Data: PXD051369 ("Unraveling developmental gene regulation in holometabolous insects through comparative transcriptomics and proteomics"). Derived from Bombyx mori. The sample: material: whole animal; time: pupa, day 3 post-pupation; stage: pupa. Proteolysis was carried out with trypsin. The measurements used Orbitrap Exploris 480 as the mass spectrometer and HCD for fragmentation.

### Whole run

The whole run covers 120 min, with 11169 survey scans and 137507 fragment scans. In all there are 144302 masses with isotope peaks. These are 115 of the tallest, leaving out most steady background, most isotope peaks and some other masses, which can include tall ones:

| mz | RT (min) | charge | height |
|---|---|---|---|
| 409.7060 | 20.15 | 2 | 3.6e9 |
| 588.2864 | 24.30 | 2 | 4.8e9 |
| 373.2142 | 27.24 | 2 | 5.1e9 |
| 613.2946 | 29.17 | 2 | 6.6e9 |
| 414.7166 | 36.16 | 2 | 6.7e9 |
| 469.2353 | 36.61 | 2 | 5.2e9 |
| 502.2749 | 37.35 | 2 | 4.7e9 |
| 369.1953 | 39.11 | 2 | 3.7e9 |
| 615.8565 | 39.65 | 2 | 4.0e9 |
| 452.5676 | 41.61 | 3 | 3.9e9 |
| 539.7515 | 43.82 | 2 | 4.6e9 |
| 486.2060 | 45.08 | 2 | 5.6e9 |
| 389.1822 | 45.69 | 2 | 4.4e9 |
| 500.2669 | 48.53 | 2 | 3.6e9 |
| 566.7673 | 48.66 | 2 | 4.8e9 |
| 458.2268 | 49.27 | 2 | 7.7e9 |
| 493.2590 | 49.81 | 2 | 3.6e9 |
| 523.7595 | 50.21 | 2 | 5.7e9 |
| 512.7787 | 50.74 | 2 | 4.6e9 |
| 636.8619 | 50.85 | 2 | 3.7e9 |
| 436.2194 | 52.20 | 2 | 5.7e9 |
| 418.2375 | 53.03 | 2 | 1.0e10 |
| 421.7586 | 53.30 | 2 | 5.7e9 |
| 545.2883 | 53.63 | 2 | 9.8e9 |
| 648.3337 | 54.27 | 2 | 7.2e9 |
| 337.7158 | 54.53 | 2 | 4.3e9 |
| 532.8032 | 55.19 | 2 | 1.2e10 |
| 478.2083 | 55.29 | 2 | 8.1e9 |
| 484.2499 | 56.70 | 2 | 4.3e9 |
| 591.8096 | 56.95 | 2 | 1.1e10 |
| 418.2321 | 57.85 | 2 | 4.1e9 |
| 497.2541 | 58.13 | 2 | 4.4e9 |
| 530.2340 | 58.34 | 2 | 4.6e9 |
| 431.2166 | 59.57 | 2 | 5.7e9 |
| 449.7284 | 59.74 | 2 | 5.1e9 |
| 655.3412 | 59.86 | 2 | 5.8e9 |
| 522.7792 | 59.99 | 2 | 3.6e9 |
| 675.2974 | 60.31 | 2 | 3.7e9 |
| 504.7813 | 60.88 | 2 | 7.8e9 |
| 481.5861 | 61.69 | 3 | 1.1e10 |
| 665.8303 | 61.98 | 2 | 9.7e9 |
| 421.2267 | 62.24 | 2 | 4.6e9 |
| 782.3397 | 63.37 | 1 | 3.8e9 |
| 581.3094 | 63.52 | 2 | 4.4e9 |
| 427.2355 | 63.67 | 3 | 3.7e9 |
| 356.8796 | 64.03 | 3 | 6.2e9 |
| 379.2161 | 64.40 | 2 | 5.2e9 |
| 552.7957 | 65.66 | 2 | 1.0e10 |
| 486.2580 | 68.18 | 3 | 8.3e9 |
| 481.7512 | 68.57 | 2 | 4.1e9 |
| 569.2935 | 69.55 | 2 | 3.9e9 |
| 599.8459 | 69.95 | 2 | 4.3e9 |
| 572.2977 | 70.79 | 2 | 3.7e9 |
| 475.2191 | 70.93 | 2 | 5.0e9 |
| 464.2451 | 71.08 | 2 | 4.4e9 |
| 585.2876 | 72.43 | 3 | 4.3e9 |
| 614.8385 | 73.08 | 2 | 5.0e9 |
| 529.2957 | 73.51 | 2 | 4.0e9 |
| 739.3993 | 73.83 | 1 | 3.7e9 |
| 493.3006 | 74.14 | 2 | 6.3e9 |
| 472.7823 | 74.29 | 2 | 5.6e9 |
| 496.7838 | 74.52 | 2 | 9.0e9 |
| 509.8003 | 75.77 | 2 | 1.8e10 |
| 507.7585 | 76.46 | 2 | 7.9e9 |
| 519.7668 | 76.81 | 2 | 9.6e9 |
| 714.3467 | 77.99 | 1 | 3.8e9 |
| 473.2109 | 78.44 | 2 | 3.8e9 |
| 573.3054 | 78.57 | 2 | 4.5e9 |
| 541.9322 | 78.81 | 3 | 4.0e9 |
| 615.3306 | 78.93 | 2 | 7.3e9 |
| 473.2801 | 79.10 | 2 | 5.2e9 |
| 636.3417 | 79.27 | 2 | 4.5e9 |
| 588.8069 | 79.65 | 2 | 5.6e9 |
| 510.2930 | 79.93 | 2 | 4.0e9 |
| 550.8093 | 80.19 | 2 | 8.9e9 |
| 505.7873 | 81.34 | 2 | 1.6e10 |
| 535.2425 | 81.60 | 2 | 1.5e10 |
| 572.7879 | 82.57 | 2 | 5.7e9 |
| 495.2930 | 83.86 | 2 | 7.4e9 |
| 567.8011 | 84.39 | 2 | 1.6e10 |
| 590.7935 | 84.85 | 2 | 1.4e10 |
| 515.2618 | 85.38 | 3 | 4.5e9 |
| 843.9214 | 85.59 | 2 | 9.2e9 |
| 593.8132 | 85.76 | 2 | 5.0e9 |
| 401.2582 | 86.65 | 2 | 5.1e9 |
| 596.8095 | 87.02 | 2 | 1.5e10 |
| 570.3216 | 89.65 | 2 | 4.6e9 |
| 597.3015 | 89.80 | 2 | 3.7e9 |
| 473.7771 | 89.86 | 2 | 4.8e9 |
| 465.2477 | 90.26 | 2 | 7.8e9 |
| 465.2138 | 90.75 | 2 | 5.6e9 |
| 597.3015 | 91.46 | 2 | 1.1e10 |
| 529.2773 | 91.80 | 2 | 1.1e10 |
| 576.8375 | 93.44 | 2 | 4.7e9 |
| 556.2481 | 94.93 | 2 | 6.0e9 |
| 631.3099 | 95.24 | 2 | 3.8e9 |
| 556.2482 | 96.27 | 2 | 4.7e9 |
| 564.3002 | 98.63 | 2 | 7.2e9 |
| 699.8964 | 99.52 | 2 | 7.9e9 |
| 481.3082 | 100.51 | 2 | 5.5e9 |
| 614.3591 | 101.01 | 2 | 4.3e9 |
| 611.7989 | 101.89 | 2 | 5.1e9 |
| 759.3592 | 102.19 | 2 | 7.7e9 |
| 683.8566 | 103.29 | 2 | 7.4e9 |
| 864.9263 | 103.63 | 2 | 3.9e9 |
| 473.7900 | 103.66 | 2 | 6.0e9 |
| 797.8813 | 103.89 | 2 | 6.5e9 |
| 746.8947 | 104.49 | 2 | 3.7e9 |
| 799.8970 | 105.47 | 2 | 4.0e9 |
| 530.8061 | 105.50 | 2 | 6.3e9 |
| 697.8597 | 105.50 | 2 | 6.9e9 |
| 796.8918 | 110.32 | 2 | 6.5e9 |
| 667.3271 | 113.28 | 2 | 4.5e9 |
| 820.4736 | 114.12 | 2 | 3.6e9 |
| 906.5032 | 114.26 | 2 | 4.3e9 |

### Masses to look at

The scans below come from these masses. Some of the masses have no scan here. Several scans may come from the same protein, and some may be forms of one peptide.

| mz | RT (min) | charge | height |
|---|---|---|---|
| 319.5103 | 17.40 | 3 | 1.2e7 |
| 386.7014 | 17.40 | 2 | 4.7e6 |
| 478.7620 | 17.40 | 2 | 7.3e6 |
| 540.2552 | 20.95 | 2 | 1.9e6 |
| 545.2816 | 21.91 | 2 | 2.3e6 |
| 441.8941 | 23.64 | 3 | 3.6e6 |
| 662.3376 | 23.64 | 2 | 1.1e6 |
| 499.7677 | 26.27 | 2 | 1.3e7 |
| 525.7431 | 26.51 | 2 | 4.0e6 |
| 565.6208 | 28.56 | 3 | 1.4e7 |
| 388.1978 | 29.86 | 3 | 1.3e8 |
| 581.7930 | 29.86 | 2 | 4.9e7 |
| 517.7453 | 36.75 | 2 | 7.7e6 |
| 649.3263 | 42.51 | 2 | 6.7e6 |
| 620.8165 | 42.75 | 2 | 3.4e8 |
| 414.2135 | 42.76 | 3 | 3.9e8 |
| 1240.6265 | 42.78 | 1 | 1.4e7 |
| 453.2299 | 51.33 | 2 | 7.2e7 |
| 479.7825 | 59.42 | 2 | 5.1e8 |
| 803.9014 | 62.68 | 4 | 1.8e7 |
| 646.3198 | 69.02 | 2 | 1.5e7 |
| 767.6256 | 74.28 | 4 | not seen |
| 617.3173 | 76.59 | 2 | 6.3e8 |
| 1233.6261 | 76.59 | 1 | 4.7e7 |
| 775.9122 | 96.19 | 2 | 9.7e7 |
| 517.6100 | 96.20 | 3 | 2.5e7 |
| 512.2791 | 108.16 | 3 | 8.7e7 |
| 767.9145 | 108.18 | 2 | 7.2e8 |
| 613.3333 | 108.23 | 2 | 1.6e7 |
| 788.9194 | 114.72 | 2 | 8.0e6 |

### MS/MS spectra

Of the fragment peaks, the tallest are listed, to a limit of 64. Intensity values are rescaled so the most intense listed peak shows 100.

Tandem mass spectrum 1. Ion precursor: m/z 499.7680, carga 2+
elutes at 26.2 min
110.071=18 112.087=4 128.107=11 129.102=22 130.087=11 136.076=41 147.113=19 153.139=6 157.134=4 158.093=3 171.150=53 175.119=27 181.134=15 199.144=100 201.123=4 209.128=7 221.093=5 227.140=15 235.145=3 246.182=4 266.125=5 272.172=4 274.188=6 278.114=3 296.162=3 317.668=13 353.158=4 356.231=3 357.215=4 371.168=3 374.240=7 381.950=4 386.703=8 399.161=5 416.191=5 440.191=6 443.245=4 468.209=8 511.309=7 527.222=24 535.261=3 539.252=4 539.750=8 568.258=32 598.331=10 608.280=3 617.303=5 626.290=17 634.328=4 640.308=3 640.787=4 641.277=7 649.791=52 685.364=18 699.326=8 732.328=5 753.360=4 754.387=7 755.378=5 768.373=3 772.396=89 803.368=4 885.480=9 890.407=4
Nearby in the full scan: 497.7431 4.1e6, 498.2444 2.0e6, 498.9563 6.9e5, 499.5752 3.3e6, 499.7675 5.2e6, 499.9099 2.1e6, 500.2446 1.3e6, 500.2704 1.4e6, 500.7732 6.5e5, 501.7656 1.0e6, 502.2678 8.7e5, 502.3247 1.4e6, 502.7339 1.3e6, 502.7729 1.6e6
Proposed peptide: [+42.0106]-ALSSSHQVK
Reliability: 80%
Close rivals: -
Protein: Delta-aminolevulinic acid dehydratase (692373, A0A8R2G9E3), if the peptide is right
Fragment ions:
110.071	Imm-H
129.102	y1-H2O
130.087	y1-NH3
147.113	y1
199.144	a2
201.123	int LS
209.128	b2-H2O
227.140	b2
246.182	y2
266.125	int HQ
296.162	b3-H2O
353.158	int SHQ
356.231	y3-H2O
357.215	y3-NH3
374.240	y3
386.703	y7^2+
399.161	int SSSH
440.191	int SSHQ
443.245	y8^2+
598.331	y5
685.364	y6
753.360	b7
754.387	y7-H2O
755.378	y7-NH3
772.396	y7
885.480	y8

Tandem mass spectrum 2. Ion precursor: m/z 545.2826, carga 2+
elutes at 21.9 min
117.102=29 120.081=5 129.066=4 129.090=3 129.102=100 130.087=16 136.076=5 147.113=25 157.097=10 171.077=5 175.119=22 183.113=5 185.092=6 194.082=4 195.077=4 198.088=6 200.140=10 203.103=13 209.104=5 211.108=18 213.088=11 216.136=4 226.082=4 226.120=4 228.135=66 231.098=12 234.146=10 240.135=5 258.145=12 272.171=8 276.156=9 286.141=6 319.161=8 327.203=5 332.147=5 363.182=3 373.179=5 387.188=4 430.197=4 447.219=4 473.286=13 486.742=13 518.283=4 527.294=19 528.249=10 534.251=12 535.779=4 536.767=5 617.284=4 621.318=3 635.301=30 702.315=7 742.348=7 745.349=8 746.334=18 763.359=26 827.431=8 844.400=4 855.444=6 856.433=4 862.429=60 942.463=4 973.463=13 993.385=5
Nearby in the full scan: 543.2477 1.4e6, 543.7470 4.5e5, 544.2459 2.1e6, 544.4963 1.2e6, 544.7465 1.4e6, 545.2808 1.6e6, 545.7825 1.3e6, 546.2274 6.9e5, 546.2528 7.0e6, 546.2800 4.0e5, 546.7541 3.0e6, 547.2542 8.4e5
Proposed peptide: VQVQTSQGDK
Reliability: 99%
Close rivals: -
Protein: Delta-aminolevulinic acid dehydratase (692373, A0A8R2G9E3)
Fragment ions:
129.102	y1-H2O
130.087	y1-NH3
147.113	y1
200.140	a2
211.108	b2-NH3
228.135	b2
319.161	y3
327.203	b3
373.179	y7-H2O^2+
430.197	y4-NH3
447.219	y4
486.742	y9-H2O^2+
534.251	y5
536.767	precursor-NH3^2+
617.284	y6-H2O
635.301	y6
745.349	y7-H2O
746.334	y7-NH3
763.359	y7
862.429	y8
973.463	y9-NH3

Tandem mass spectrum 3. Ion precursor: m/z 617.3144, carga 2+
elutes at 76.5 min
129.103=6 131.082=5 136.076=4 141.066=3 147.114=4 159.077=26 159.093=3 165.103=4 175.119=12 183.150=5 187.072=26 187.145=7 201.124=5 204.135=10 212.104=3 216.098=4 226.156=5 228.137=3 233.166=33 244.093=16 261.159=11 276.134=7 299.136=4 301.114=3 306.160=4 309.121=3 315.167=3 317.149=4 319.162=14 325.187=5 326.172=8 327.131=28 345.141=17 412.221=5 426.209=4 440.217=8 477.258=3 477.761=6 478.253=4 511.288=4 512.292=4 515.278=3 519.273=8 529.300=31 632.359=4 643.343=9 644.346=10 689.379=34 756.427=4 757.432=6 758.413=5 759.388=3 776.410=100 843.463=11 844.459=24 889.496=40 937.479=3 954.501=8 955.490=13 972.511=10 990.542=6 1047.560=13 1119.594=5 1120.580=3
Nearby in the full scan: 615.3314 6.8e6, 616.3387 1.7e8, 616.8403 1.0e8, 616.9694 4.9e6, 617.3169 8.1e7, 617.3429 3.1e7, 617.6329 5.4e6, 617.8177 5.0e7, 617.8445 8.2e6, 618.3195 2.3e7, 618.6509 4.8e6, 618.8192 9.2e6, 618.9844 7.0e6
Proposed peptide: DAGTISGLNVMR
Reliability: 99%
Close rivals: -
Protein: Delta-aminolevulinic acid dehydratase (692373, A0A8R2G9E3)
Fragment ions:
159.077	a2
175.119	y1
187.072	b2
201.124	int IS
216.098	a3
228.137	int LN
244.093	b3
306.160	y2
317.149	a4
327.131	b4-H2O
345.141	b4
440.217	b5-H2O
515.278	y10-H2O^2+
519.273	y4
632.359	y5
689.379	y6
759.388	y7-NH3
776.410	y7
889.496	y8
990.542	y9
1047.560	y10
Probable co-eluting peptide: IFQSLNPIDGK/2 at m/z 616.34, with y1 147.114, y2 204.135, b2 261.159, y3 319.162, y5 529.300, y6 643.343, y7 756.427, y8 843.463

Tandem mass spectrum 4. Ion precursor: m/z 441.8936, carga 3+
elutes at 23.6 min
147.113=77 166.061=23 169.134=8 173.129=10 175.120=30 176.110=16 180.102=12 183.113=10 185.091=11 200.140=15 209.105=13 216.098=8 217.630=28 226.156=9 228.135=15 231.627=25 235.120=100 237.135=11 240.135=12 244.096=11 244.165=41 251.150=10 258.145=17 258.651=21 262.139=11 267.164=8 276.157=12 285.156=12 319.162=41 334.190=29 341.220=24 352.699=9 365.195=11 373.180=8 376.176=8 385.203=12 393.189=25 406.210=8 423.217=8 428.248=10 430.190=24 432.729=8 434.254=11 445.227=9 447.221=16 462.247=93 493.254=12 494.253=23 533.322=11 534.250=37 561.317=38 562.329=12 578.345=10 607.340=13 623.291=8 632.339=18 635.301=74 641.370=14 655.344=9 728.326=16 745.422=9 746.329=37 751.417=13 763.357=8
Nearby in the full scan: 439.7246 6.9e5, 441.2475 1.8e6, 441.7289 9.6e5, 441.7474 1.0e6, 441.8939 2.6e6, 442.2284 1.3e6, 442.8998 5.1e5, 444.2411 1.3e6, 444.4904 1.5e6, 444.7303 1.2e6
Against scan 2, the neutral mass is about 234.11 Da heavier. The peaks in common include scan 2's y1, y3, y4, y5, y6 and y7. Moved by the same mass: that scan's b2 to 462.247 (b4 here), b3 to 561.317 (b5 here).
Proposed peptide: PHVQVQTSQGDK
Reliability: 99%
Close rivals: -
Protein: Delta-aminolevulinic acid dehydratase (692373, A0A8R2G9E3)
Fragment ions:
147.113	y1
200.140	int VQ-CO
216.098	int SQ
228.135	int VQ
231.627	b4^2+
235.120	b2
237.135	int HV
262.139	y2
319.162	y3
334.190	b3
365.195	int HVQ
373.180	y7-H2O^2+
430.190	y4-NH3
434.254	a4
447.221	y4
462.247	b4
494.253	b9-H2O^2+
533.322	a5
534.250	y5
561.317	b5
635.301	y6
746.329	y7-NH3
763.357	y7

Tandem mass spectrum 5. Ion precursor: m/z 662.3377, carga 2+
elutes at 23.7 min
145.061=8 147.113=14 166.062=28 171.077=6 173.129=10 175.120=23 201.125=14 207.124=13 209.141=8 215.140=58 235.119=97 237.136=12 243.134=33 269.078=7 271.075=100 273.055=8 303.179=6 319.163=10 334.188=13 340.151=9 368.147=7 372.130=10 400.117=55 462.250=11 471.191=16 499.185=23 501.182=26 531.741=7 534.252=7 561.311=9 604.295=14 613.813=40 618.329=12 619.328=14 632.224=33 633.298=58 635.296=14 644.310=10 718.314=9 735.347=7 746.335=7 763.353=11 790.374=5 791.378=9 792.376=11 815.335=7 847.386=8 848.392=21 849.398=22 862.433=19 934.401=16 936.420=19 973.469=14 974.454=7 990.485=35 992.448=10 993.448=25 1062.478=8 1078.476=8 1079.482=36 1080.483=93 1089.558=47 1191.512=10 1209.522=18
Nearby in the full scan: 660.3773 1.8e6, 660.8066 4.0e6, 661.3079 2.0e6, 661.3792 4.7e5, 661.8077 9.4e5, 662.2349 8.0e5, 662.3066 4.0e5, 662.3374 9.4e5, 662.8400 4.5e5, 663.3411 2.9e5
Same neutral mass as scan 4, in a different charge state and at about the same time. Shared peaks include that scan's b3, b4, b5, y1, y3, y5, y6 and y7.
Proposed peptide: PHVQVQTSQGDK
Reliability: 99%
Close rivals: -
Protein: Delta-aminolevulinic acid dehydratase (692373, A0A8R2G9E3)
Fragment ions:
147.113	y1
207.124	a2
235.119	b2
319.163	y3
334.188	b3
462.250	b4
534.252	y5
561.311	b5
613.813	y11^2+
635.296	y6
746.335	y7-NH3
763.353	y7
862.433	y8
973.469	y9-NH3
990.485	y9
1089.558	y10

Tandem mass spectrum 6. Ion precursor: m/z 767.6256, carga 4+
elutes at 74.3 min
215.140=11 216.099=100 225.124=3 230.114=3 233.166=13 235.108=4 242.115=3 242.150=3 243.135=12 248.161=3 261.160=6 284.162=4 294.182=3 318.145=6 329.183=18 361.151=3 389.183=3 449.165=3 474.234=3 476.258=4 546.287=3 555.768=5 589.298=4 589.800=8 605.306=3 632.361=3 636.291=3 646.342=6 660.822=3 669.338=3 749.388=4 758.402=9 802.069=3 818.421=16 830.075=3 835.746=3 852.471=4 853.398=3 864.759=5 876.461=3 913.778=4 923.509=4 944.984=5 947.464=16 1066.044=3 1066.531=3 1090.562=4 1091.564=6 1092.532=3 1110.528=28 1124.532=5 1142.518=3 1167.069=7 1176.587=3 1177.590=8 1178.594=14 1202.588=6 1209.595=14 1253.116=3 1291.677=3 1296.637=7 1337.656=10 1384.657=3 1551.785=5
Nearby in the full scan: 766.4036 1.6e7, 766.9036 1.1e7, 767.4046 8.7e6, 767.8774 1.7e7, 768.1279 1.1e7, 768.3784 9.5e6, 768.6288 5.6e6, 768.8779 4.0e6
Proposed peptide: SQIFSTASDNQHTVTIQVYEGERPMTK
Reliability: 99%
Close rivals: -
Protein: Delta-aminolevulinic acid dehydratase (692373, A0A8R2G9E3)
Fragment ions:
215.140	int TI
216.099	b2
230.114	y4-NH3^2+
233.166	int IF-CO
235.108	int FS
242.150	int QI
248.161	y2
261.160	int IF
329.183	b3
474.234	y8^2+
476.258	b4
555.768	y9^2+
605.306	y10^2+
632.361	y5
660.822	y11-NH3^2+
669.338	y11^2+
802.069	y21^3+
818.421	y7
835.746	y22^3+
864.759	b23^3+
876.461	y15^2+
913.778	y24^3+
944.984	y16^2+
947.464	y8
1066.044	y18^2+
1092.532	y9-H2O
1110.528	y9
1167.069	y20^2+
1202.588	y21^2+
1209.595	y10
1253.116	y22^2+
1296.637	b23^2+
1337.656	y11
1551.785	y13

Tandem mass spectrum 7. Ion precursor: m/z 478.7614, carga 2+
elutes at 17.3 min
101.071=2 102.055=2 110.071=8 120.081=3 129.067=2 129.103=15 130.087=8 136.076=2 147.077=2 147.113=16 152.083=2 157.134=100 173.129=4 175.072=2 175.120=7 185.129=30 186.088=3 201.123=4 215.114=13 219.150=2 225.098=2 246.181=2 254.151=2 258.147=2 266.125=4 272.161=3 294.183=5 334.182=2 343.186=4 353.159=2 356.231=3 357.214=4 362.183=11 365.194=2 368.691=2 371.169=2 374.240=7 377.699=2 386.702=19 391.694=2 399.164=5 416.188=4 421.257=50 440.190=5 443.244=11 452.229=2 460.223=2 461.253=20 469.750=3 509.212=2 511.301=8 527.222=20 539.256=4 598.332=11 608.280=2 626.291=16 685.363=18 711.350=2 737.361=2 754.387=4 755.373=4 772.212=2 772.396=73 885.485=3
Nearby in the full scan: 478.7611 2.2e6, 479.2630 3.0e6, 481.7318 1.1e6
Proposed peptide: ALSSSHQVK
Reliability: 99%
Close rivals: -
Protein: Delta-aminolevulinic acid dehydratase (692373, A0A8R2G9E3)
Fragment ions:
101.071	Imm-Q
110.071	Imm-H
129.103	y1-H2O
130.087	y1-NH3
147.077	int SS-CO
147.113	y1
157.134	a2
173.129	int LS-CO
175.072	int SS
185.129	b2
201.123	int LS
225.098	int SH
246.181	y2
254.151	b3-H2O
266.125	int HQ
272.161	b3
334.182	y6-H2O^2+
343.186	y6^2+
353.159	int SHQ
356.231	y3-H2O
357.214	y3-NH3
365.194	int HQV
374.240	y3
377.699	y7-H2O^2+
386.702	y7^2+
399.164	int SSSH
440.190	int SSHQ
443.244	y8^2+
452.229	int SHQV
511.301	y4
598.332	y5
685.363	y6
711.350	b7
754.387	y7-H2O
755.373	y7-NH3
772.396	y7
885.485	y8

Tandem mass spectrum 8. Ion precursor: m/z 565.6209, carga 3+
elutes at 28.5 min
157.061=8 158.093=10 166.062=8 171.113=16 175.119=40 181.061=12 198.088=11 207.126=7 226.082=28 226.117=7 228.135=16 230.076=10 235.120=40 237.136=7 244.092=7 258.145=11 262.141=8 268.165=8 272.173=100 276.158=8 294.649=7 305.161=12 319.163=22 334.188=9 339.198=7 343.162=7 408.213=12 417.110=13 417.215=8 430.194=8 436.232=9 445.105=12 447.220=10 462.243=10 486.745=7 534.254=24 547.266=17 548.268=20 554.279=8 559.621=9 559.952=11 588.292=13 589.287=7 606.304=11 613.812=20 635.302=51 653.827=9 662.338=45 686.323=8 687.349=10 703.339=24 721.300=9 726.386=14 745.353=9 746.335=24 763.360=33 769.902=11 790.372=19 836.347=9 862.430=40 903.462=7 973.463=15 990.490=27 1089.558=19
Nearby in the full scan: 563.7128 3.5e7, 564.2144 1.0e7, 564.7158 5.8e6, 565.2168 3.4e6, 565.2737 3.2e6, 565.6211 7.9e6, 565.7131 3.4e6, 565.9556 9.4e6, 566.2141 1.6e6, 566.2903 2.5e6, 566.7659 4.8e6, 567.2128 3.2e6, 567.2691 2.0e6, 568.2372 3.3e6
Compared with scan 5, the neutral mass is about 371.18 Da heavier. Recurring here: that scan's y3, y5, y6, y7, y8, y9, y10 and y11^2+. Shifted by that mass: that scan's b2 to 606.304 (b5 here).
Proposed peptide: [+42.0106]-NSKPHVQVQTSQGDK
Reliability: 85%
Close rivals: -
Protein: Delta-aminolevulinic acid dehydratase (692373, A0A8R2G9E3)
Fragment ions:
157.061	b1
207.126	int PH-CO
226.082	b2-H2O
226.117	b4-H2O^2+
228.135	int VQ
235.120	int PH
237.136	int HV
244.092	b2
262.141	y2
294.649	b5-H2O^2+
319.163	y3
334.188	int PHV
408.213	b7-H2O^2+
417.215	b7^2+
430.194	y4-NH3
447.220	y4
486.745	y9-H2O^2+
534.254	y5
559.621	precursor-H2O^3+
559.952	precursor-NH3^3+
588.292	b5-H2O
606.304	b5
613.812	y11^2+
635.302	y6
653.827	y12-NH3^2+
662.338	y12^2+
726.386	y13^2+
745.353	y7-H2O
746.335	y7-NH3
763.360	y7
769.902	y14^2+
862.430	y8
973.463	y9-NH3
990.490	y9
1089.558	y10

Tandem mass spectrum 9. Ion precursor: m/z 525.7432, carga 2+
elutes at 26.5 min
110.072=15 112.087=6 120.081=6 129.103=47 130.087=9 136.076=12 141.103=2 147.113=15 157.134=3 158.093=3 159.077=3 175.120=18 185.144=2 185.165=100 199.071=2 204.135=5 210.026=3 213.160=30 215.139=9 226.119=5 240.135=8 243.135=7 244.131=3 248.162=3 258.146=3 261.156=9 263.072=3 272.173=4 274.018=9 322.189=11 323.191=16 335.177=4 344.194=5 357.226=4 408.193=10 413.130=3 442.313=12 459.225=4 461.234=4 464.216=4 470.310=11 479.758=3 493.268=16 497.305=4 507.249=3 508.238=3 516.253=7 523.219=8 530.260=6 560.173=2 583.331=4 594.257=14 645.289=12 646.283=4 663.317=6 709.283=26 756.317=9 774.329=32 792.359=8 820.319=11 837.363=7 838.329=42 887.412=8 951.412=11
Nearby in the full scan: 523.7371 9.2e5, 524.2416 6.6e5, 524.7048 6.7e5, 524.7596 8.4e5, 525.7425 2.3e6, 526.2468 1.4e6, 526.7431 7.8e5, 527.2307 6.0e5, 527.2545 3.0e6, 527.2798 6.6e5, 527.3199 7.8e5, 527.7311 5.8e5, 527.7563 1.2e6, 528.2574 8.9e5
Proposed peptide: VLEDADM[+15.9949]NK
Reliability: 99%
Close rivals: -
Protein: Delta-aminolevulinic acid dehydratase (692373, A0A8R2G9E3)
Fragment ions:
129.103	y1-H2O
130.087	y1-NH3
147.113	y1
185.165	a2
213.160	b2
215.139	int LE-CO
243.135	int LE
244.131	y2-NH3
261.156	y2
263.072	int DM[+15.9949]
344.194	y3-CH4SO
408.193	y3
523.219	y4
530.260	y5-CH4SO
594.257	y5
645.289	y6-CH4SO
709.283	y6
774.329	y7-CH4SO
820.319	y7-H2O
838.329	y7
887.412	y8-CH4SO
951.412	y8

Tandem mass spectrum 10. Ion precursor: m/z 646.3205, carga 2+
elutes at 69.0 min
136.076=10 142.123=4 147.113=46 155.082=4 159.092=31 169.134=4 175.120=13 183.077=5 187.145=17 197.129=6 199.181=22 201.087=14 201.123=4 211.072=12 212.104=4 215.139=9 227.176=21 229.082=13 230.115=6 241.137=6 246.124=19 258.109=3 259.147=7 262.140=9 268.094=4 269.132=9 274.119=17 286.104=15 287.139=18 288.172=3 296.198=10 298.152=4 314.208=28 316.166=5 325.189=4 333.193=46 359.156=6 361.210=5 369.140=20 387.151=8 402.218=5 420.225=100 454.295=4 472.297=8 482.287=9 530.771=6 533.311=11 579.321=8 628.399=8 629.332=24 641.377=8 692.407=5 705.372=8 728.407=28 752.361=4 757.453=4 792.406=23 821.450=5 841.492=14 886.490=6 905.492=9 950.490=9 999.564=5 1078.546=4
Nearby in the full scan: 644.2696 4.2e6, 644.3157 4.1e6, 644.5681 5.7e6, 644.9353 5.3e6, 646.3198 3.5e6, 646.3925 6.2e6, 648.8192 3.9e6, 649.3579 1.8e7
Proposed peptide: [+42.0106]-DAGTISGLNVM[+15.9949]R
Reliability: 70%
Close rivals: -
Protein: Delta-aminolevulinic acid dehydratase (692373, A0A8R2G9E3), if the peptide is right
Fragment ions:
175.120	y1
201.087	a2
211.072	b2-H2O
229.082	b2
258.109	a3
268.094	b3-H2O
286.104	b3
359.156	a4
369.140	b4-H2O
387.151	b4
641.377	y6-CH4SO
705.372	y6
728.407	y7-CH4SO
792.406	y7
841.492	y8-CH4SO
905.492	y8
999.564	y10-CH4SO

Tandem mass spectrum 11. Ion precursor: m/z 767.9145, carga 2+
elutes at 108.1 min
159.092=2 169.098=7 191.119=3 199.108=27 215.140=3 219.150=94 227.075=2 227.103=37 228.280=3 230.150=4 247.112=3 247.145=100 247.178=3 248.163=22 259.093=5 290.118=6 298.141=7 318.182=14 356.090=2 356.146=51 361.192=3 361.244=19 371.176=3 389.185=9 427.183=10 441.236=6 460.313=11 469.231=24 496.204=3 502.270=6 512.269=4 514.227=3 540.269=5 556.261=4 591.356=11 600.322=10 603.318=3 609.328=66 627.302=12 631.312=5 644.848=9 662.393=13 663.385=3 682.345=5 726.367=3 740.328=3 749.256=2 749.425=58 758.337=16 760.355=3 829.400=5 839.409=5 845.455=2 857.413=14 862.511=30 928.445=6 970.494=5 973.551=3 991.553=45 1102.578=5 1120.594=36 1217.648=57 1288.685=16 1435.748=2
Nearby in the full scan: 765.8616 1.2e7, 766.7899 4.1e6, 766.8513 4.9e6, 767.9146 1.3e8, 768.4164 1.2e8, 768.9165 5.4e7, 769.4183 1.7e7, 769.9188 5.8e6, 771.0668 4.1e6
Proposed peptide: VFAPEEISAMVLTK
Reliability: 99%
Close rivals: -
Protein: Delta-aminolevulinic acid dehydratase (692373, A0A8R2G9E3)
Fragment ions:
169.098	int AP
199.108	int PE-CO
215.140	int LT
219.150	a2
227.103	int PE
230.150	y2-H2O
247.145	b2
248.163	y2
259.093	int EE
290.118	int SAM
298.141	int APE
318.182	b3
356.146	int PEE
361.244	y3
389.185	int SAMV
427.183	int APEE
460.313	y4
469.231	int PEEI
556.261	int PEEIS
591.356	y5
600.322	y11-H2O^2+
609.328	y11^2+
627.302	int PEEISA
644.848	y12^2+
662.393	y6
749.425	y7
862.511	y8
973.551	y9-H2O
991.553	y9
1102.578	y10-H2O
1120.594	y10
1217.648	y11
1288.685	y12
1435.748	y13

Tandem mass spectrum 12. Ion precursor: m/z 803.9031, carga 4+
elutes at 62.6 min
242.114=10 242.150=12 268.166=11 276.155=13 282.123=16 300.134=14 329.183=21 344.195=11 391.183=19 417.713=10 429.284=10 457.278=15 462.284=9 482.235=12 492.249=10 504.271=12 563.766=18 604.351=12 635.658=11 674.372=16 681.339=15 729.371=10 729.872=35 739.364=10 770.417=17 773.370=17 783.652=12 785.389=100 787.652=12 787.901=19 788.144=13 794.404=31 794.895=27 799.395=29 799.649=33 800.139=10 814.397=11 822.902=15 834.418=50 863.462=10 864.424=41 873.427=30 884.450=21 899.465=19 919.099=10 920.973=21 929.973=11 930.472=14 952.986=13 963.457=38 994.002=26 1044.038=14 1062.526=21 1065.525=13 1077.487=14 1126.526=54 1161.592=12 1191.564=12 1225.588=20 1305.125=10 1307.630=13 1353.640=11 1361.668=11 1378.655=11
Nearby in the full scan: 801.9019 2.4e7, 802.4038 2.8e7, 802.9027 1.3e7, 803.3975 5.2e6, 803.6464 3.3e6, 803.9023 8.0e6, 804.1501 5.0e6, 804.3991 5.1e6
Proposed peptide: KSQIFSTASDNQHTVTIQVYEGERPM[+15.9949]TK at M+1
Reliability: 95%
Close rivals: -
Protein: Delta-aminolevulinic acid dehydratase (692373, A0A8R2G9E3)
Fragment ions:
242.150	int QI
329.183	int SQI
344.195	b3
417.713	y7^2+
429.284	a4
457.278	b4
482.235	y8^2+
492.249	y4
563.766	y9^2+
604.351	b5
635.658	y16^3+
770.417	y7-CH4SO
773.370	b14^2+
787.652	precursor-CH4SO^4+
787.901	precursor-CH4SO^4+ 13C
799.395	precursor-NH3^4+
799.649	precursor-NH3^4+ 13C
814.397	b15-NH3^2+
822.902	b15^2+
834.418	y7
863.462	b8
864.424	b16-H2O^2+
873.427	b16^2+
884.450	y15^2+
899.465	y8-CH4SO
919.099	y24^3+
920.973	b17-H2O^2+
929.973	b17^2+
930.472	b17^2+ 13C
952.986	y16^2+
963.457	y8
994.002	b18^2+
1062.526	y9-CH4SO
1065.525	b10
1126.526	y9
1161.592	y10-CH4SO
1225.588	y10
1307.630	b12
1353.640	y11

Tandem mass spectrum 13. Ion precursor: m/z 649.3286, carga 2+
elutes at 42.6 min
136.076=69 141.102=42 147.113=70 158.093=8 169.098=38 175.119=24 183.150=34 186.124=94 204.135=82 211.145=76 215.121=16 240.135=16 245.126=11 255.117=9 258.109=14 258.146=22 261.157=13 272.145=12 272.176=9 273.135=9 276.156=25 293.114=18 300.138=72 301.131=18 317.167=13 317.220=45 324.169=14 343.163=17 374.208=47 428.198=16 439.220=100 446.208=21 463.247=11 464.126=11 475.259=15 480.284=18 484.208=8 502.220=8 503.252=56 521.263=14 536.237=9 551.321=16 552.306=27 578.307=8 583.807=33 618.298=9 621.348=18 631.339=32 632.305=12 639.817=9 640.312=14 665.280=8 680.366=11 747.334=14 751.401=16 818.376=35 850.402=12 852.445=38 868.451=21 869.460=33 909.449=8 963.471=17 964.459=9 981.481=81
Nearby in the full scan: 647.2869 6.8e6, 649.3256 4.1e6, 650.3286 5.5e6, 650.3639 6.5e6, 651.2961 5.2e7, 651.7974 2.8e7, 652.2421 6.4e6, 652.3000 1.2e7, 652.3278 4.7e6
Proposed peptide: MK[+57.0215]ETAEAYLGK
Reliability: 75%
Close rivals: -
Protein: Delta-aminolevulinic acid dehydratase (692373, A0A8R2G9E3), if the peptide is right
Fragment ions:
136.076	Imm-Y
147.113	y1
186.124	y2-H2O
204.135	y2
300.138	b2-NH3
301.131	b5-NH3^2+
317.167	b2
317.220	y3
428.198	b3-H2O
446.208	b3
480.284	y4
551.321	y5
583.807	y10^2+
618.298	b5
640.312	precursor-H2O^2+
680.366	y6
747.334	b6
751.401	y7
818.376	b7
852.445	y8
963.471	y9-H2O
964.459	y9-NH3
981.481	y9

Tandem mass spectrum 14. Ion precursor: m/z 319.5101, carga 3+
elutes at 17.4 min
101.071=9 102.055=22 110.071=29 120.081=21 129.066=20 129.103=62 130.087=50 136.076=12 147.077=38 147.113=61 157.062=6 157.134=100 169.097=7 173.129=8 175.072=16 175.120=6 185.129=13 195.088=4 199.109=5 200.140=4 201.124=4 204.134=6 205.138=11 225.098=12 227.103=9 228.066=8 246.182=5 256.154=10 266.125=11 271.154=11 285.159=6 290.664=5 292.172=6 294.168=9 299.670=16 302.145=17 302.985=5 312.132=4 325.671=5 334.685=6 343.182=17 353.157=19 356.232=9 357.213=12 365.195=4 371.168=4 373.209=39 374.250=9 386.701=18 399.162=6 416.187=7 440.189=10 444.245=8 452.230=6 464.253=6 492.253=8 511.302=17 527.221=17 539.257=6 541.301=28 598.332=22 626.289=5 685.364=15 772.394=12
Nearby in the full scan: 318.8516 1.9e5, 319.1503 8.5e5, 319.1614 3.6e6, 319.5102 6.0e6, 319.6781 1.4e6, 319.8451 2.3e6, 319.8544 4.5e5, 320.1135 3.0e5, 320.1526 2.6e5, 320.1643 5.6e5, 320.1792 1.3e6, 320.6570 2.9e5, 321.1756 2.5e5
The same neutral mass as scan 7, in a different charge state and at about the same time. The peaks in common include that scan's y1, y2, y4, y5, y6, y6^2+, y7 and y7^2+.
Proposed peptide: ALSSSHQVK
Reliability: 99%
Close rivals: -
Protein: Delta-aminolevulinic acid dehydratase (692373, A0A8R2G9E3)
Fragment ions:
101.071	Imm-Q
110.071	Imm-H
129.103	y1-H2O
130.087	y1-NH3
147.077	int SS-CO
147.113	y1
157.062	int SS-H2O
157.134	a2
173.129	int LS-CO
175.072	int SS
185.129	b2
201.124	int LS
225.098	int SH
246.182	y2
256.154	y4^2+
266.125	int HQ
290.664	y5-H2O^2+
299.670	y5^2+
312.132	int SSH
343.182	y6^2+
353.157	int SHQ
356.232	y3-H2O
357.213	y3-NH3
365.195	int HQV
386.701	y7^2+
399.162	int SSSH
440.189	int SSHQ
452.230	int SHQV
511.302	y4
598.332	y5
685.364	y6
772.394	y7

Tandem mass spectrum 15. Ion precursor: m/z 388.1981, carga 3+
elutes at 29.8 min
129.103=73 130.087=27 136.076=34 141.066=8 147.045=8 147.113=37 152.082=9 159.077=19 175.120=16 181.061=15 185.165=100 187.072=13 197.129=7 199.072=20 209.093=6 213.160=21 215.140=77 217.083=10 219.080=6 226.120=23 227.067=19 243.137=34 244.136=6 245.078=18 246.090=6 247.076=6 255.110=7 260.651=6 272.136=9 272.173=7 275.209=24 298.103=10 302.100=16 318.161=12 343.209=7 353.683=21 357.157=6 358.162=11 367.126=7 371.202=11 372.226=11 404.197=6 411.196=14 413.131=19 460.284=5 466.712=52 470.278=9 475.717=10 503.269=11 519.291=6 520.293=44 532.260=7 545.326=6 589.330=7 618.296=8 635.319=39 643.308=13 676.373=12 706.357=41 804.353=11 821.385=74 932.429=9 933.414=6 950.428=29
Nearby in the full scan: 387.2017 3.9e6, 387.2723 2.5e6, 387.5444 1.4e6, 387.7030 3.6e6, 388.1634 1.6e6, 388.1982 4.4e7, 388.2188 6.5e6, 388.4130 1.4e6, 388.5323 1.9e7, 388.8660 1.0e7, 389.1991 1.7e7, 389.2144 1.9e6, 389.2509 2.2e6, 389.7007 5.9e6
Relative to scan 9, the neutral mass is about 112.10 Da heavier. Shared peaks include scan 9's b2 and y1. Shifted by that mass: scan 9's y3 to 520.293 (y4 here), y4 to 635.319 (y5 here), y5 to 706.357 (y6 here), y6 to 821.385 (y7 here), y7 to 950.428 (y8 here).
Proposed peptide: VLEDADMNKK
Reliability: 99%
Close rivals: -
Protein: Delta-aminolevulinic acid dehydratase (692373, A0A8R2G9E3)
Fragment ions:
129.103	y1-H2O
130.087	y1-NH3
147.113	y1
159.077	int DA-CO
185.165	a2
187.072	int DA
213.160	b2
215.140	int LE-CO
217.083	int ED-CO
219.080	int DM-CO
227.067	int ED-H2O
243.137	int LE
245.078	int ED
246.090	int MN
247.076	int DM
260.651	y4^2+
275.209	y2
302.100	int DAD
318.161	y5^2+
353.683	y6^2+
358.162	int LED
372.226	y3-NH3
411.196	y7^2+
466.712	y8-H2O^2+
475.717	y8^2+
503.269	y4-NH3
520.293	y4
532.260	y9^2+
618.296	y5-NH3
635.319	y5
706.357	y6
804.353	y7-NH3
821.385	y7
950.428	y8

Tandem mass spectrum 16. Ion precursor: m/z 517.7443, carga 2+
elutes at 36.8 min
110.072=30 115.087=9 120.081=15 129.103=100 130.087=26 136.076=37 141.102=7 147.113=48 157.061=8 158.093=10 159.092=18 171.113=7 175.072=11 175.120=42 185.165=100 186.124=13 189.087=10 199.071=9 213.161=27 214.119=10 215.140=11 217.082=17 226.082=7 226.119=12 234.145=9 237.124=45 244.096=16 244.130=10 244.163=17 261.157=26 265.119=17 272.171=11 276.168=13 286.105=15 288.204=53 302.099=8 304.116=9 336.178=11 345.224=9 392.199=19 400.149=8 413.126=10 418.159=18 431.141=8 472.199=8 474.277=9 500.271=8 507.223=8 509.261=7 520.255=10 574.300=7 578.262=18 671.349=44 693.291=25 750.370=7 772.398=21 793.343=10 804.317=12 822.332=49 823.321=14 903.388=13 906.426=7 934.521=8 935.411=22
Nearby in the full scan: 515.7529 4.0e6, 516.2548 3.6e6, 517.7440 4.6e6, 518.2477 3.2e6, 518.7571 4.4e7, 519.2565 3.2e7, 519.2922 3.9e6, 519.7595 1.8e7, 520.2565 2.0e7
Relative to scan 9, this peptide measures about 16.00 Da lighter. Recurring here: that scan's b2, y1 and y2. Moved by the same mass: that scan's y3 to 392.199, y4 to 507.223, y5 to 578.262, y6 to 693.291, y7 to 822.332.
Proposed peptide: VLEDADMNK
Reliability: 99%
Close rivals: -
Protein: Delta-aminolevulinic acid dehydratase (692373, A0A8R2G9E3)
Fragment ions:
129.103	y1-H2O
130.087	y1-NH3
147.113	y1
185.165	a2
213.161	b2
244.130	y2-NH3
261.157	y2
302.099	int DAD
392.199	y3
431.141	int EDAD
507.223	y4
578.262	y5
693.291	y6
804.317	y7-H2O
822.332	y7
935.411	y8

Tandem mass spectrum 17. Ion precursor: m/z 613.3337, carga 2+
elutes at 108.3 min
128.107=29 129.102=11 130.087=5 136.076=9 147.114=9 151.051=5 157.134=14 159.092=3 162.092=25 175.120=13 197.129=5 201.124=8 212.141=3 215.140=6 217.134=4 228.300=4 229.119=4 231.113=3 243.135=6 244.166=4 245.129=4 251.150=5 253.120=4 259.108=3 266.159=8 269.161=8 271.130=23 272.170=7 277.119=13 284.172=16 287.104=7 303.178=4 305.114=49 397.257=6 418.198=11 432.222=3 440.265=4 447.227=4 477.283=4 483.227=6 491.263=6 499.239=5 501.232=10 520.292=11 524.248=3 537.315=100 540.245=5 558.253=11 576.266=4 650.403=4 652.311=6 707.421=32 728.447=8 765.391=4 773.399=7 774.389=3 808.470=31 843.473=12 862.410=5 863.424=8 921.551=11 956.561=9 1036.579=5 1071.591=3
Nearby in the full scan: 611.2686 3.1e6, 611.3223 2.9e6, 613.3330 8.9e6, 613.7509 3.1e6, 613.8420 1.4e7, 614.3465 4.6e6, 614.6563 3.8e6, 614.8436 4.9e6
Proposed peptide: [+42.0106]-FDLTGIPPAPR
Reliability: 85%
Close rivals: -
Protein: Delta-aminolevulinic acid dehydratase (692373, A0A8R2G9E3)
Fragment ions:
162.092	a1
175.120	y1
197.129	int LT-H2O
201.124	int DL-CO
215.140	int LT
229.119	int DL
269.161	y5^2+
272.170	y2
277.119	a2
287.104	b2-H2O
305.114	b2
418.198	b3
440.265	y4
501.232	b4-H2O
520.292	y5-NH3
537.315	y5
558.253	b5-H2O
576.266	b5
650.403	y6
707.421	y7
808.470	y8
921.551	y9
1036.579	y10

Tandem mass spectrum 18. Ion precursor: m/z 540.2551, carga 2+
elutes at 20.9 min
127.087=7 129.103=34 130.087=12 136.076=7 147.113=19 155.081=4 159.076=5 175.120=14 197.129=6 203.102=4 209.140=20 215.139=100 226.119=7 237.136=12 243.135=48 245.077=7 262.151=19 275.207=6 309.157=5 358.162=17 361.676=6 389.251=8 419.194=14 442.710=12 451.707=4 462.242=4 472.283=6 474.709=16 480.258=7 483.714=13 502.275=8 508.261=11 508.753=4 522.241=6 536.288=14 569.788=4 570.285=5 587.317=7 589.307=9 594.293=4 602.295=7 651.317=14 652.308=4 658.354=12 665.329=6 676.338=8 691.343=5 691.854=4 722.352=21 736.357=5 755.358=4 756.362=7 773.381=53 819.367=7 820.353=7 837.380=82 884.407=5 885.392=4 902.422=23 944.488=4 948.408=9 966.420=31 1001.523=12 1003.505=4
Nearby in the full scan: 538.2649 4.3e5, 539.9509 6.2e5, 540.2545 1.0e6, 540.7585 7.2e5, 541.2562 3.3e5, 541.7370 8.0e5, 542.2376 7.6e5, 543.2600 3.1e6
Proposed peptide: LEDADM[+15.9949]NKK
Reliability: 99%
Close rivals: -
Protein: Delta-aminolevulinic acid dehydratase (692373, A0A8R2G9E3)
Fragment ions:
129.103	y1-H2O
130.087	y1-NH3
147.113	y1
215.139	a2
243.135	b2
245.077	int ED
275.207	y2
358.162	b3
361.676	y6^2+
389.251	y3
419.194	y7^2+
474.709	y8-H2O^2+
483.714	y8^2+
508.261	precursor-CH4SO^2+
536.288	y4
587.317	y5-CH4SO
651.317	y5
658.354	y6-CH4SO
722.352	y6
773.381	y7-CH4SO
819.367	y7-H2O
820.353	y7-NH3
837.380	y7
902.422	y8-CH4SO
948.408	y8-H2O
966.420	y8

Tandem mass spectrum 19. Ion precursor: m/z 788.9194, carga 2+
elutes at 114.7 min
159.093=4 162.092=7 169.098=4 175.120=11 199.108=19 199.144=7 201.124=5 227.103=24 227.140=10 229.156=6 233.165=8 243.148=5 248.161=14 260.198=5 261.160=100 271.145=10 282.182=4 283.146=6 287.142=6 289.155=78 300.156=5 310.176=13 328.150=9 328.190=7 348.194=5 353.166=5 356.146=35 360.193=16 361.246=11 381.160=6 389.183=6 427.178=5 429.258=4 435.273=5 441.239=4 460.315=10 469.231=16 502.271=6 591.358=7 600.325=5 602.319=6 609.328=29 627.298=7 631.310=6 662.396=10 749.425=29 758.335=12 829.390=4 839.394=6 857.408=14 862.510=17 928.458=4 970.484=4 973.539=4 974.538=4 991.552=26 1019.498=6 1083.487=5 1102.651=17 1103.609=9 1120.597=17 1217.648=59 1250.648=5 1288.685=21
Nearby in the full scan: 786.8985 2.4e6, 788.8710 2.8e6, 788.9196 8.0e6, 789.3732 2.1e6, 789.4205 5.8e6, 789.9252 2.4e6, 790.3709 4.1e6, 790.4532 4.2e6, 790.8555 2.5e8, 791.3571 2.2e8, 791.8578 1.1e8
Relative to scan 11, this peptide measures about 42.01 Da heavier. The peaks in common include that scan's y6, y7, y8, y9, y10, y11, y11^2+ and y12. Moved by the same mass: scan 11's b2 to 289.155, b3 to 360.193.
Proposed peptide: [+42.0106]-VFAPEEISAMVLTK
Reliability: 80%
Close rivals: -
Protein: Delta-aminolevulinic acid dehydratase (692373, A0A8R2G9E3), if the peptide is right
Fragment ions:
169.098	int AP
199.108	int PE-CO
201.124	int IS
227.103	int PE
248.161	y2
261.160	a2
271.145	b2-H2O
289.155	b2
356.146	int PEE
360.193	b3
361.246	y3
460.315	y4
469.231	int PEEI
591.358	y5
600.325	y11-H2O^2+
609.328	y11^2+
627.298	int PEEISA
662.396	y6
749.425	y7
862.510	y8
973.539	y9-H2O
974.538	y9-H2O 13C
991.552	y9
1120.597	y10
1217.648	y11
1288.685	y12

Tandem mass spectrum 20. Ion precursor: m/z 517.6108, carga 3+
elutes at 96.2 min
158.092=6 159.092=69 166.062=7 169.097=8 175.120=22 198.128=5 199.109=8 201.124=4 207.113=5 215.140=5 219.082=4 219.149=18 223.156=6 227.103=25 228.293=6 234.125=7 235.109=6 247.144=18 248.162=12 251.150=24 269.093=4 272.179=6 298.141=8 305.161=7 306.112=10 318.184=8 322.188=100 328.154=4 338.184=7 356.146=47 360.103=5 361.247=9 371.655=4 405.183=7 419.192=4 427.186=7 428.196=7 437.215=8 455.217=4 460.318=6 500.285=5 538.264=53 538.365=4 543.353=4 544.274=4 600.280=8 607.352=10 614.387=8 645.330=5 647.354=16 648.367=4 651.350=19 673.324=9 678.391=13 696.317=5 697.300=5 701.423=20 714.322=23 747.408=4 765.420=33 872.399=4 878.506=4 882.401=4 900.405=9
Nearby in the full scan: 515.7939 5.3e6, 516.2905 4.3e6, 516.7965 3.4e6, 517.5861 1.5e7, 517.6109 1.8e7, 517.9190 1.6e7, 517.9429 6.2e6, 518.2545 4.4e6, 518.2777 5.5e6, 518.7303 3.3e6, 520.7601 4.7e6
Against scan 11, this peptide measures about 16.00 Da heavier. Recurring here: that scan's b2, b3, y2, y3 and y4. Moved by the same mass: scan 11's y5 to 607.352, y6 to 678.391, y7 to 765.420, y8 to 878.506.
Proposed peptide: VFAPEEISAM[+15.9949]VLTK
Reliability: 99%
Close rivals: -
Protein: Delta-aminolevulinic acid dehydratase (692373, A0A8R2G9E3)
Fragment ions:
219.149	a2
247.144	b2
248.162	y2
318.184	b3
361.247	y3
460.318	y4
543.353	y5-CH4SO
544.274	b5
607.352	y5
614.387	y6-CH4SO
645.330	a6
673.324	b6
678.391	y6
701.423	y7-CH4SO
747.408	y7-H2O
765.420	y7
878.506	y8
Probable co-eluting peptide: LHSFDNWITDFR/3 at m/z 517.58, with y1 175.120, b2 251.150, y2 322.188, b3 338.184, y3 437.215, y4 538.264, b5 600.280, y5 651.350, b6 714.322, b7 900.405

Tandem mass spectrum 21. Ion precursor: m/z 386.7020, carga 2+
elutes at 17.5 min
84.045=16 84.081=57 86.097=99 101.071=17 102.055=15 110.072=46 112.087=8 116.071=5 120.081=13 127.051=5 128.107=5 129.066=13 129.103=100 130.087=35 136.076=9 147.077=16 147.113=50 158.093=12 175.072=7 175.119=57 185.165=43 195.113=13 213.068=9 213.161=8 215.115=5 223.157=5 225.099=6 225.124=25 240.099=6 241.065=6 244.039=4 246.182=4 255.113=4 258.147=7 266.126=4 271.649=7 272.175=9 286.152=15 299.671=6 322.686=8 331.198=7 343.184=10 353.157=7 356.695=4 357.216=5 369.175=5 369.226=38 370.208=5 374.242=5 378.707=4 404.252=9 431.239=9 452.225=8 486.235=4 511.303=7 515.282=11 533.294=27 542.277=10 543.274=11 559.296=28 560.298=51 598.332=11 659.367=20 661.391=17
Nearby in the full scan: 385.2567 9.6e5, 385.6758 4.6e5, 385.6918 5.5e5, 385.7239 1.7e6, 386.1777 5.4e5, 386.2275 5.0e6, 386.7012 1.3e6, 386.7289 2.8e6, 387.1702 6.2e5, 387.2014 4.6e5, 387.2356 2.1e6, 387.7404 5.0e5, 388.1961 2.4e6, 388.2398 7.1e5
Against scan 7, the neutral mass is about 184.12 Da lighter. The two peak together, so the shorter may have broken off the longer in the ion source. Recurring here: that scan's y1, y2, y3, y4, y5 and y6^2+.
Proposed peptide: SSSHQVK
Reliability: 99%
Close rivals: -
Protein: Delta-aminolevulinic acid dehydratase (692373, A0A8R2G9E3)
Fragment ions:
84.045	Imm-Q-NH3
84.081	Imm-K-NH3
101.071	Imm-Q
110.072	Imm-H
129.103	y1-H2O
130.087	y1-NH3
147.077	a2
147.113	y1
175.072	b2
246.182	y2
255.113	b5-H2O^2+
299.671	y5^2+
343.184	y6^2+
357.216	y3-NH3
374.242	y3
511.303	y4
598.332	y5

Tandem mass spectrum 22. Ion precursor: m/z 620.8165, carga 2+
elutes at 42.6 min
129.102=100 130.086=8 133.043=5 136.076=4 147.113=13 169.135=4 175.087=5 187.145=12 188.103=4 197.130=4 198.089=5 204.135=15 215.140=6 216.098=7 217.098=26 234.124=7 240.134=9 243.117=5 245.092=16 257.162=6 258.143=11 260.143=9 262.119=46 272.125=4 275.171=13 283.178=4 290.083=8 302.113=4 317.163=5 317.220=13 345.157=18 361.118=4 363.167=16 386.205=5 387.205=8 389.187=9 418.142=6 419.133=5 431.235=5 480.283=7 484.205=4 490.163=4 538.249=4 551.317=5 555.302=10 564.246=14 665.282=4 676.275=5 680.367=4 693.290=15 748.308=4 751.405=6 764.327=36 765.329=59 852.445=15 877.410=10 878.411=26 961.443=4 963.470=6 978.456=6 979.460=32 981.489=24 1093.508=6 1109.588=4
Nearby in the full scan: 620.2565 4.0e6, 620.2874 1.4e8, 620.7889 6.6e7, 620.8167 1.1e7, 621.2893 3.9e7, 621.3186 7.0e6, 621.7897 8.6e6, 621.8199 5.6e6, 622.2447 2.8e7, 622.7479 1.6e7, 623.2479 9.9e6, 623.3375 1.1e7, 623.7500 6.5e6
Proposed peptide: MKETAEAYLGK
Reliability: 99%
Close rivals: -
Protein: Delta-aminolevulinic acid dehydratase (692373, A0A8R2G9E3)
Fragment ions:
129.102	y1-H2O
130.086	y1-NH3
136.076	Imm-Y
147.113	y1
204.135	y2
243.117	b2-NH3
260.143	b2
272.125	int AEA
317.220	y3
389.187	b3
480.283	y4
551.317	y5
555.302	y10^2+
680.367	y6
751.405	y7
852.445	y8
963.470	y9-H2O
981.489	y9
1109.588	y10

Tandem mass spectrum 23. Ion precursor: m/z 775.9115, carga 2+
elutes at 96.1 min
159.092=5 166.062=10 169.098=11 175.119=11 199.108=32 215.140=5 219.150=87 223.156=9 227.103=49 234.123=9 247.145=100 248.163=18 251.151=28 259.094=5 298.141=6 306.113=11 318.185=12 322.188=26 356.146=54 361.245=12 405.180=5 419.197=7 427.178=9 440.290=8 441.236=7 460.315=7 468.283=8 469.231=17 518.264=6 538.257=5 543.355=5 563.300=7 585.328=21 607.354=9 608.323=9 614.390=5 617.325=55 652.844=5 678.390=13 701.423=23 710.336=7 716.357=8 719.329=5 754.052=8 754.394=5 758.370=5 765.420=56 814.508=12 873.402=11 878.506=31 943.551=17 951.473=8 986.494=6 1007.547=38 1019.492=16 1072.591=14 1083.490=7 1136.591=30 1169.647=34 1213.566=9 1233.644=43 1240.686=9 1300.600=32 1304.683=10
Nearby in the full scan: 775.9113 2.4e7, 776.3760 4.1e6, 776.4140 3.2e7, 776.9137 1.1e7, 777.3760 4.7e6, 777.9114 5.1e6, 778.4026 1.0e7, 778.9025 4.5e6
The same neutral mass as scan 20, at another charge and at about the same time. Shared peaks include that scan's b3, y2, y3, y4, y5, y6, y7 and y8.
Proposed peptide: VFAPEEISAM[+15.9949]VLTK
Reliability: 99%
Close rivals: -
Protein: Delta-aminolevulinic acid dehydratase (692373, A0A8R2G9E3)
Fragment ions:
169.098	int AP
199.108	int PE-CO
215.140	int LT
219.150	a2
227.103	int PE
247.145	b2
248.163	y2
259.094	int EE
298.141	int APE
306.113	int SAM[+15.9949]
318.185	b3
356.146	int PEE
361.245	y3
405.180	int SAM[+15.9949]V
419.197	int ISAM[+15.9949]
460.315	y4
469.231	int PEEI
543.355	y5-CH4SO
585.328	y11-CH4SO^2+
607.354	y5
608.323	y11-H2O^2+
614.390	y6-CH4SO
617.325	y11^2+
652.844	y12^2+
678.390	y6
701.423	y7-CH4SO
765.420	y7
814.508	y8-CH4SO
878.506	y8
943.551	y9-CH4SO
1007.547	y9
1072.591	y10-CH4SO
1136.591	y10
1169.647	y11-CH4SO
1233.644	y11
1240.686	y12-CH4SO
1304.683	y12

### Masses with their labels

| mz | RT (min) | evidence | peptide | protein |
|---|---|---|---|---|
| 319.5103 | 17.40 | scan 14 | ALSSSHQVK | Delta-aminolevulinic acid dehydratase (A0A8R2G9E3) |
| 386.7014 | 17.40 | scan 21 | SSSHQVK | Delta-aminolevulinic acid dehydratase (A0A8R2G9E3) |
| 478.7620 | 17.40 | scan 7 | ALSSSHQVK | Delta-aminolevulinic acid dehydratase (A0A8R2G9E3) |
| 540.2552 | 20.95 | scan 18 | LEDADM[+15.9949]NKK | Delta-aminolevulinic acid dehydratase (A0A8R2G9E3) |
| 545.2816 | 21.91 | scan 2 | VQVQTSQGDK | Delta-aminolevulinic acid dehydratase (A0A8R2G9E3) |
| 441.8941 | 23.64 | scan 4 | PHVQVQTSQGDK | Delta-aminolevulinic acid dehydratase (A0A8R2G9E3) |
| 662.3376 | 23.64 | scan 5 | PHVQVQTSQGDK | Delta-aminolevulinic acid dehydratase (A0A8R2G9E3) |
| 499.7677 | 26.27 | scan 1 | [+42.0106]-ALSSSHQVK (uncertain) | Delta-aminolevulinic acid dehydratase (A0A8R2G9E3), if the peptide is right |
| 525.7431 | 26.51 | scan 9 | VLEDADM[+15.9949]NK | Delta-aminolevulinic acid dehydratase (A0A8R2G9E3) |
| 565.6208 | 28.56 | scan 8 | [+42.0106]-NSKPHVQVQTSQGDK | Delta-aminolevulinic acid dehydratase (A0A8R2G9E3) |
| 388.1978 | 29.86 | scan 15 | VLEDADMNKK | Delta-aminolevulinic acid dehydratase (A0A8R2G9E3) |
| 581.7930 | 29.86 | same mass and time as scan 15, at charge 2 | VLEDADMNKK | Delta-aminolevulinic acid dehydratase (A0A8R2G9E3) |
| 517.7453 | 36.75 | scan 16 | VLEDADMNK | Delta-aminolevulinic acid dehydratase (A0A8R2G9E3) |
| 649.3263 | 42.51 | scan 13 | MK[+57.0215]ETAEAYLGK (uncertain) | Delta-aminolevulinic acid dehydratase (A0A8R2G9E3), if the peptide is right |
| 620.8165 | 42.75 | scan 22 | MKETAEAYLGK | Delta-aminolevulinic acid dehydratase (A0A8R2G9E3) |
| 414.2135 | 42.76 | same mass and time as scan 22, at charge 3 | MKETAEAYLGK | Delta-aminolevulinic acid dehydratase (A0A8R2G9E3) |
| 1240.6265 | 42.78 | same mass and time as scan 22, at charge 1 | MKETAEAYLGK | Delta-aminolevulinic acid dehydratase (A0A8R2G9E3) |
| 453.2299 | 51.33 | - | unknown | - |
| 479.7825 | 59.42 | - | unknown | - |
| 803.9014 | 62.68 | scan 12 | KSQIFSTASDNQHTVTIQVYEGERPM[+15.9949]TK at M+1 | Delta-aminolevulinic acid dehydratase (A0A8R2G9E3) |
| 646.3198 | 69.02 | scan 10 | [+42.0106]-DAGTISGLNVM[+15.9949]R (uncertain) | Delta-aminolevulinic acid dehydratase (A0A8R2G9E3), if the peptide is right |
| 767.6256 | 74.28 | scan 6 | SQIFSTASDNQHTVTIQVYEGERPMTK | Delta-aminolevulinic acid dehydratase (A0A8R2G9E3) |
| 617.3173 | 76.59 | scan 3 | DAGTISGLNVMR | Delta-aminolevulinic acid dehydratase (A0A8R2G9E3) |
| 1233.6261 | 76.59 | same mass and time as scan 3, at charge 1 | DAGTISGLNVMR | Delta-aminolevulinic acid dehydratase (A0A8R2G9E3) |
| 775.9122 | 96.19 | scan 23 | VFAPEEISAM[+15.9949]VLTK | Delta-aminolevulinic acid dehydratase (A0A8R2G9E3) |
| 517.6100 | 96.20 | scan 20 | VFAPEEISAM[+15.9949]VLTK | Delta-aminolevulinic acid dehydratase (A0A8R2G9E3) |
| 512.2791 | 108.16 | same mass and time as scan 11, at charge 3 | VFAPEEISAMVLTK | Delta-aminolevulinic acid dehydratase (A0A8R2G9E3) |
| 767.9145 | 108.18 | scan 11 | VFAPEEISAMVLTK | Delta-aminolevulinic acid dehydratase (A0A8R2G9E3) |
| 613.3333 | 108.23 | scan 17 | [+42.0106]-FDLTGIPPAPR | Delta-aminolevulinic acid dehydratase (A0A8R2G9E3) |
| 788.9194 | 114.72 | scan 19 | [+42.0106]-VFAPEEISAMVLTK (uncertain) | Delta-aminolevulinic acid dehydratase (A0A8R2G9E3), if the peptide is right |

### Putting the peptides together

- Scans 2, 3, 4, 5, 6, 7, 8, 9, 11, 12, 14, 15, 16, 17, 18, 20, 21, 22 and 23: 14 peptides of Delta-aminolevulinic acid dehydratase (692373, A0A8R2G9E3). These scans cover residues 428-467, 490-501, 602-610, 649-658, 751-778 and 786-796 of its 960 residues. Scans 1, 10, 13 and 19 may belong here too.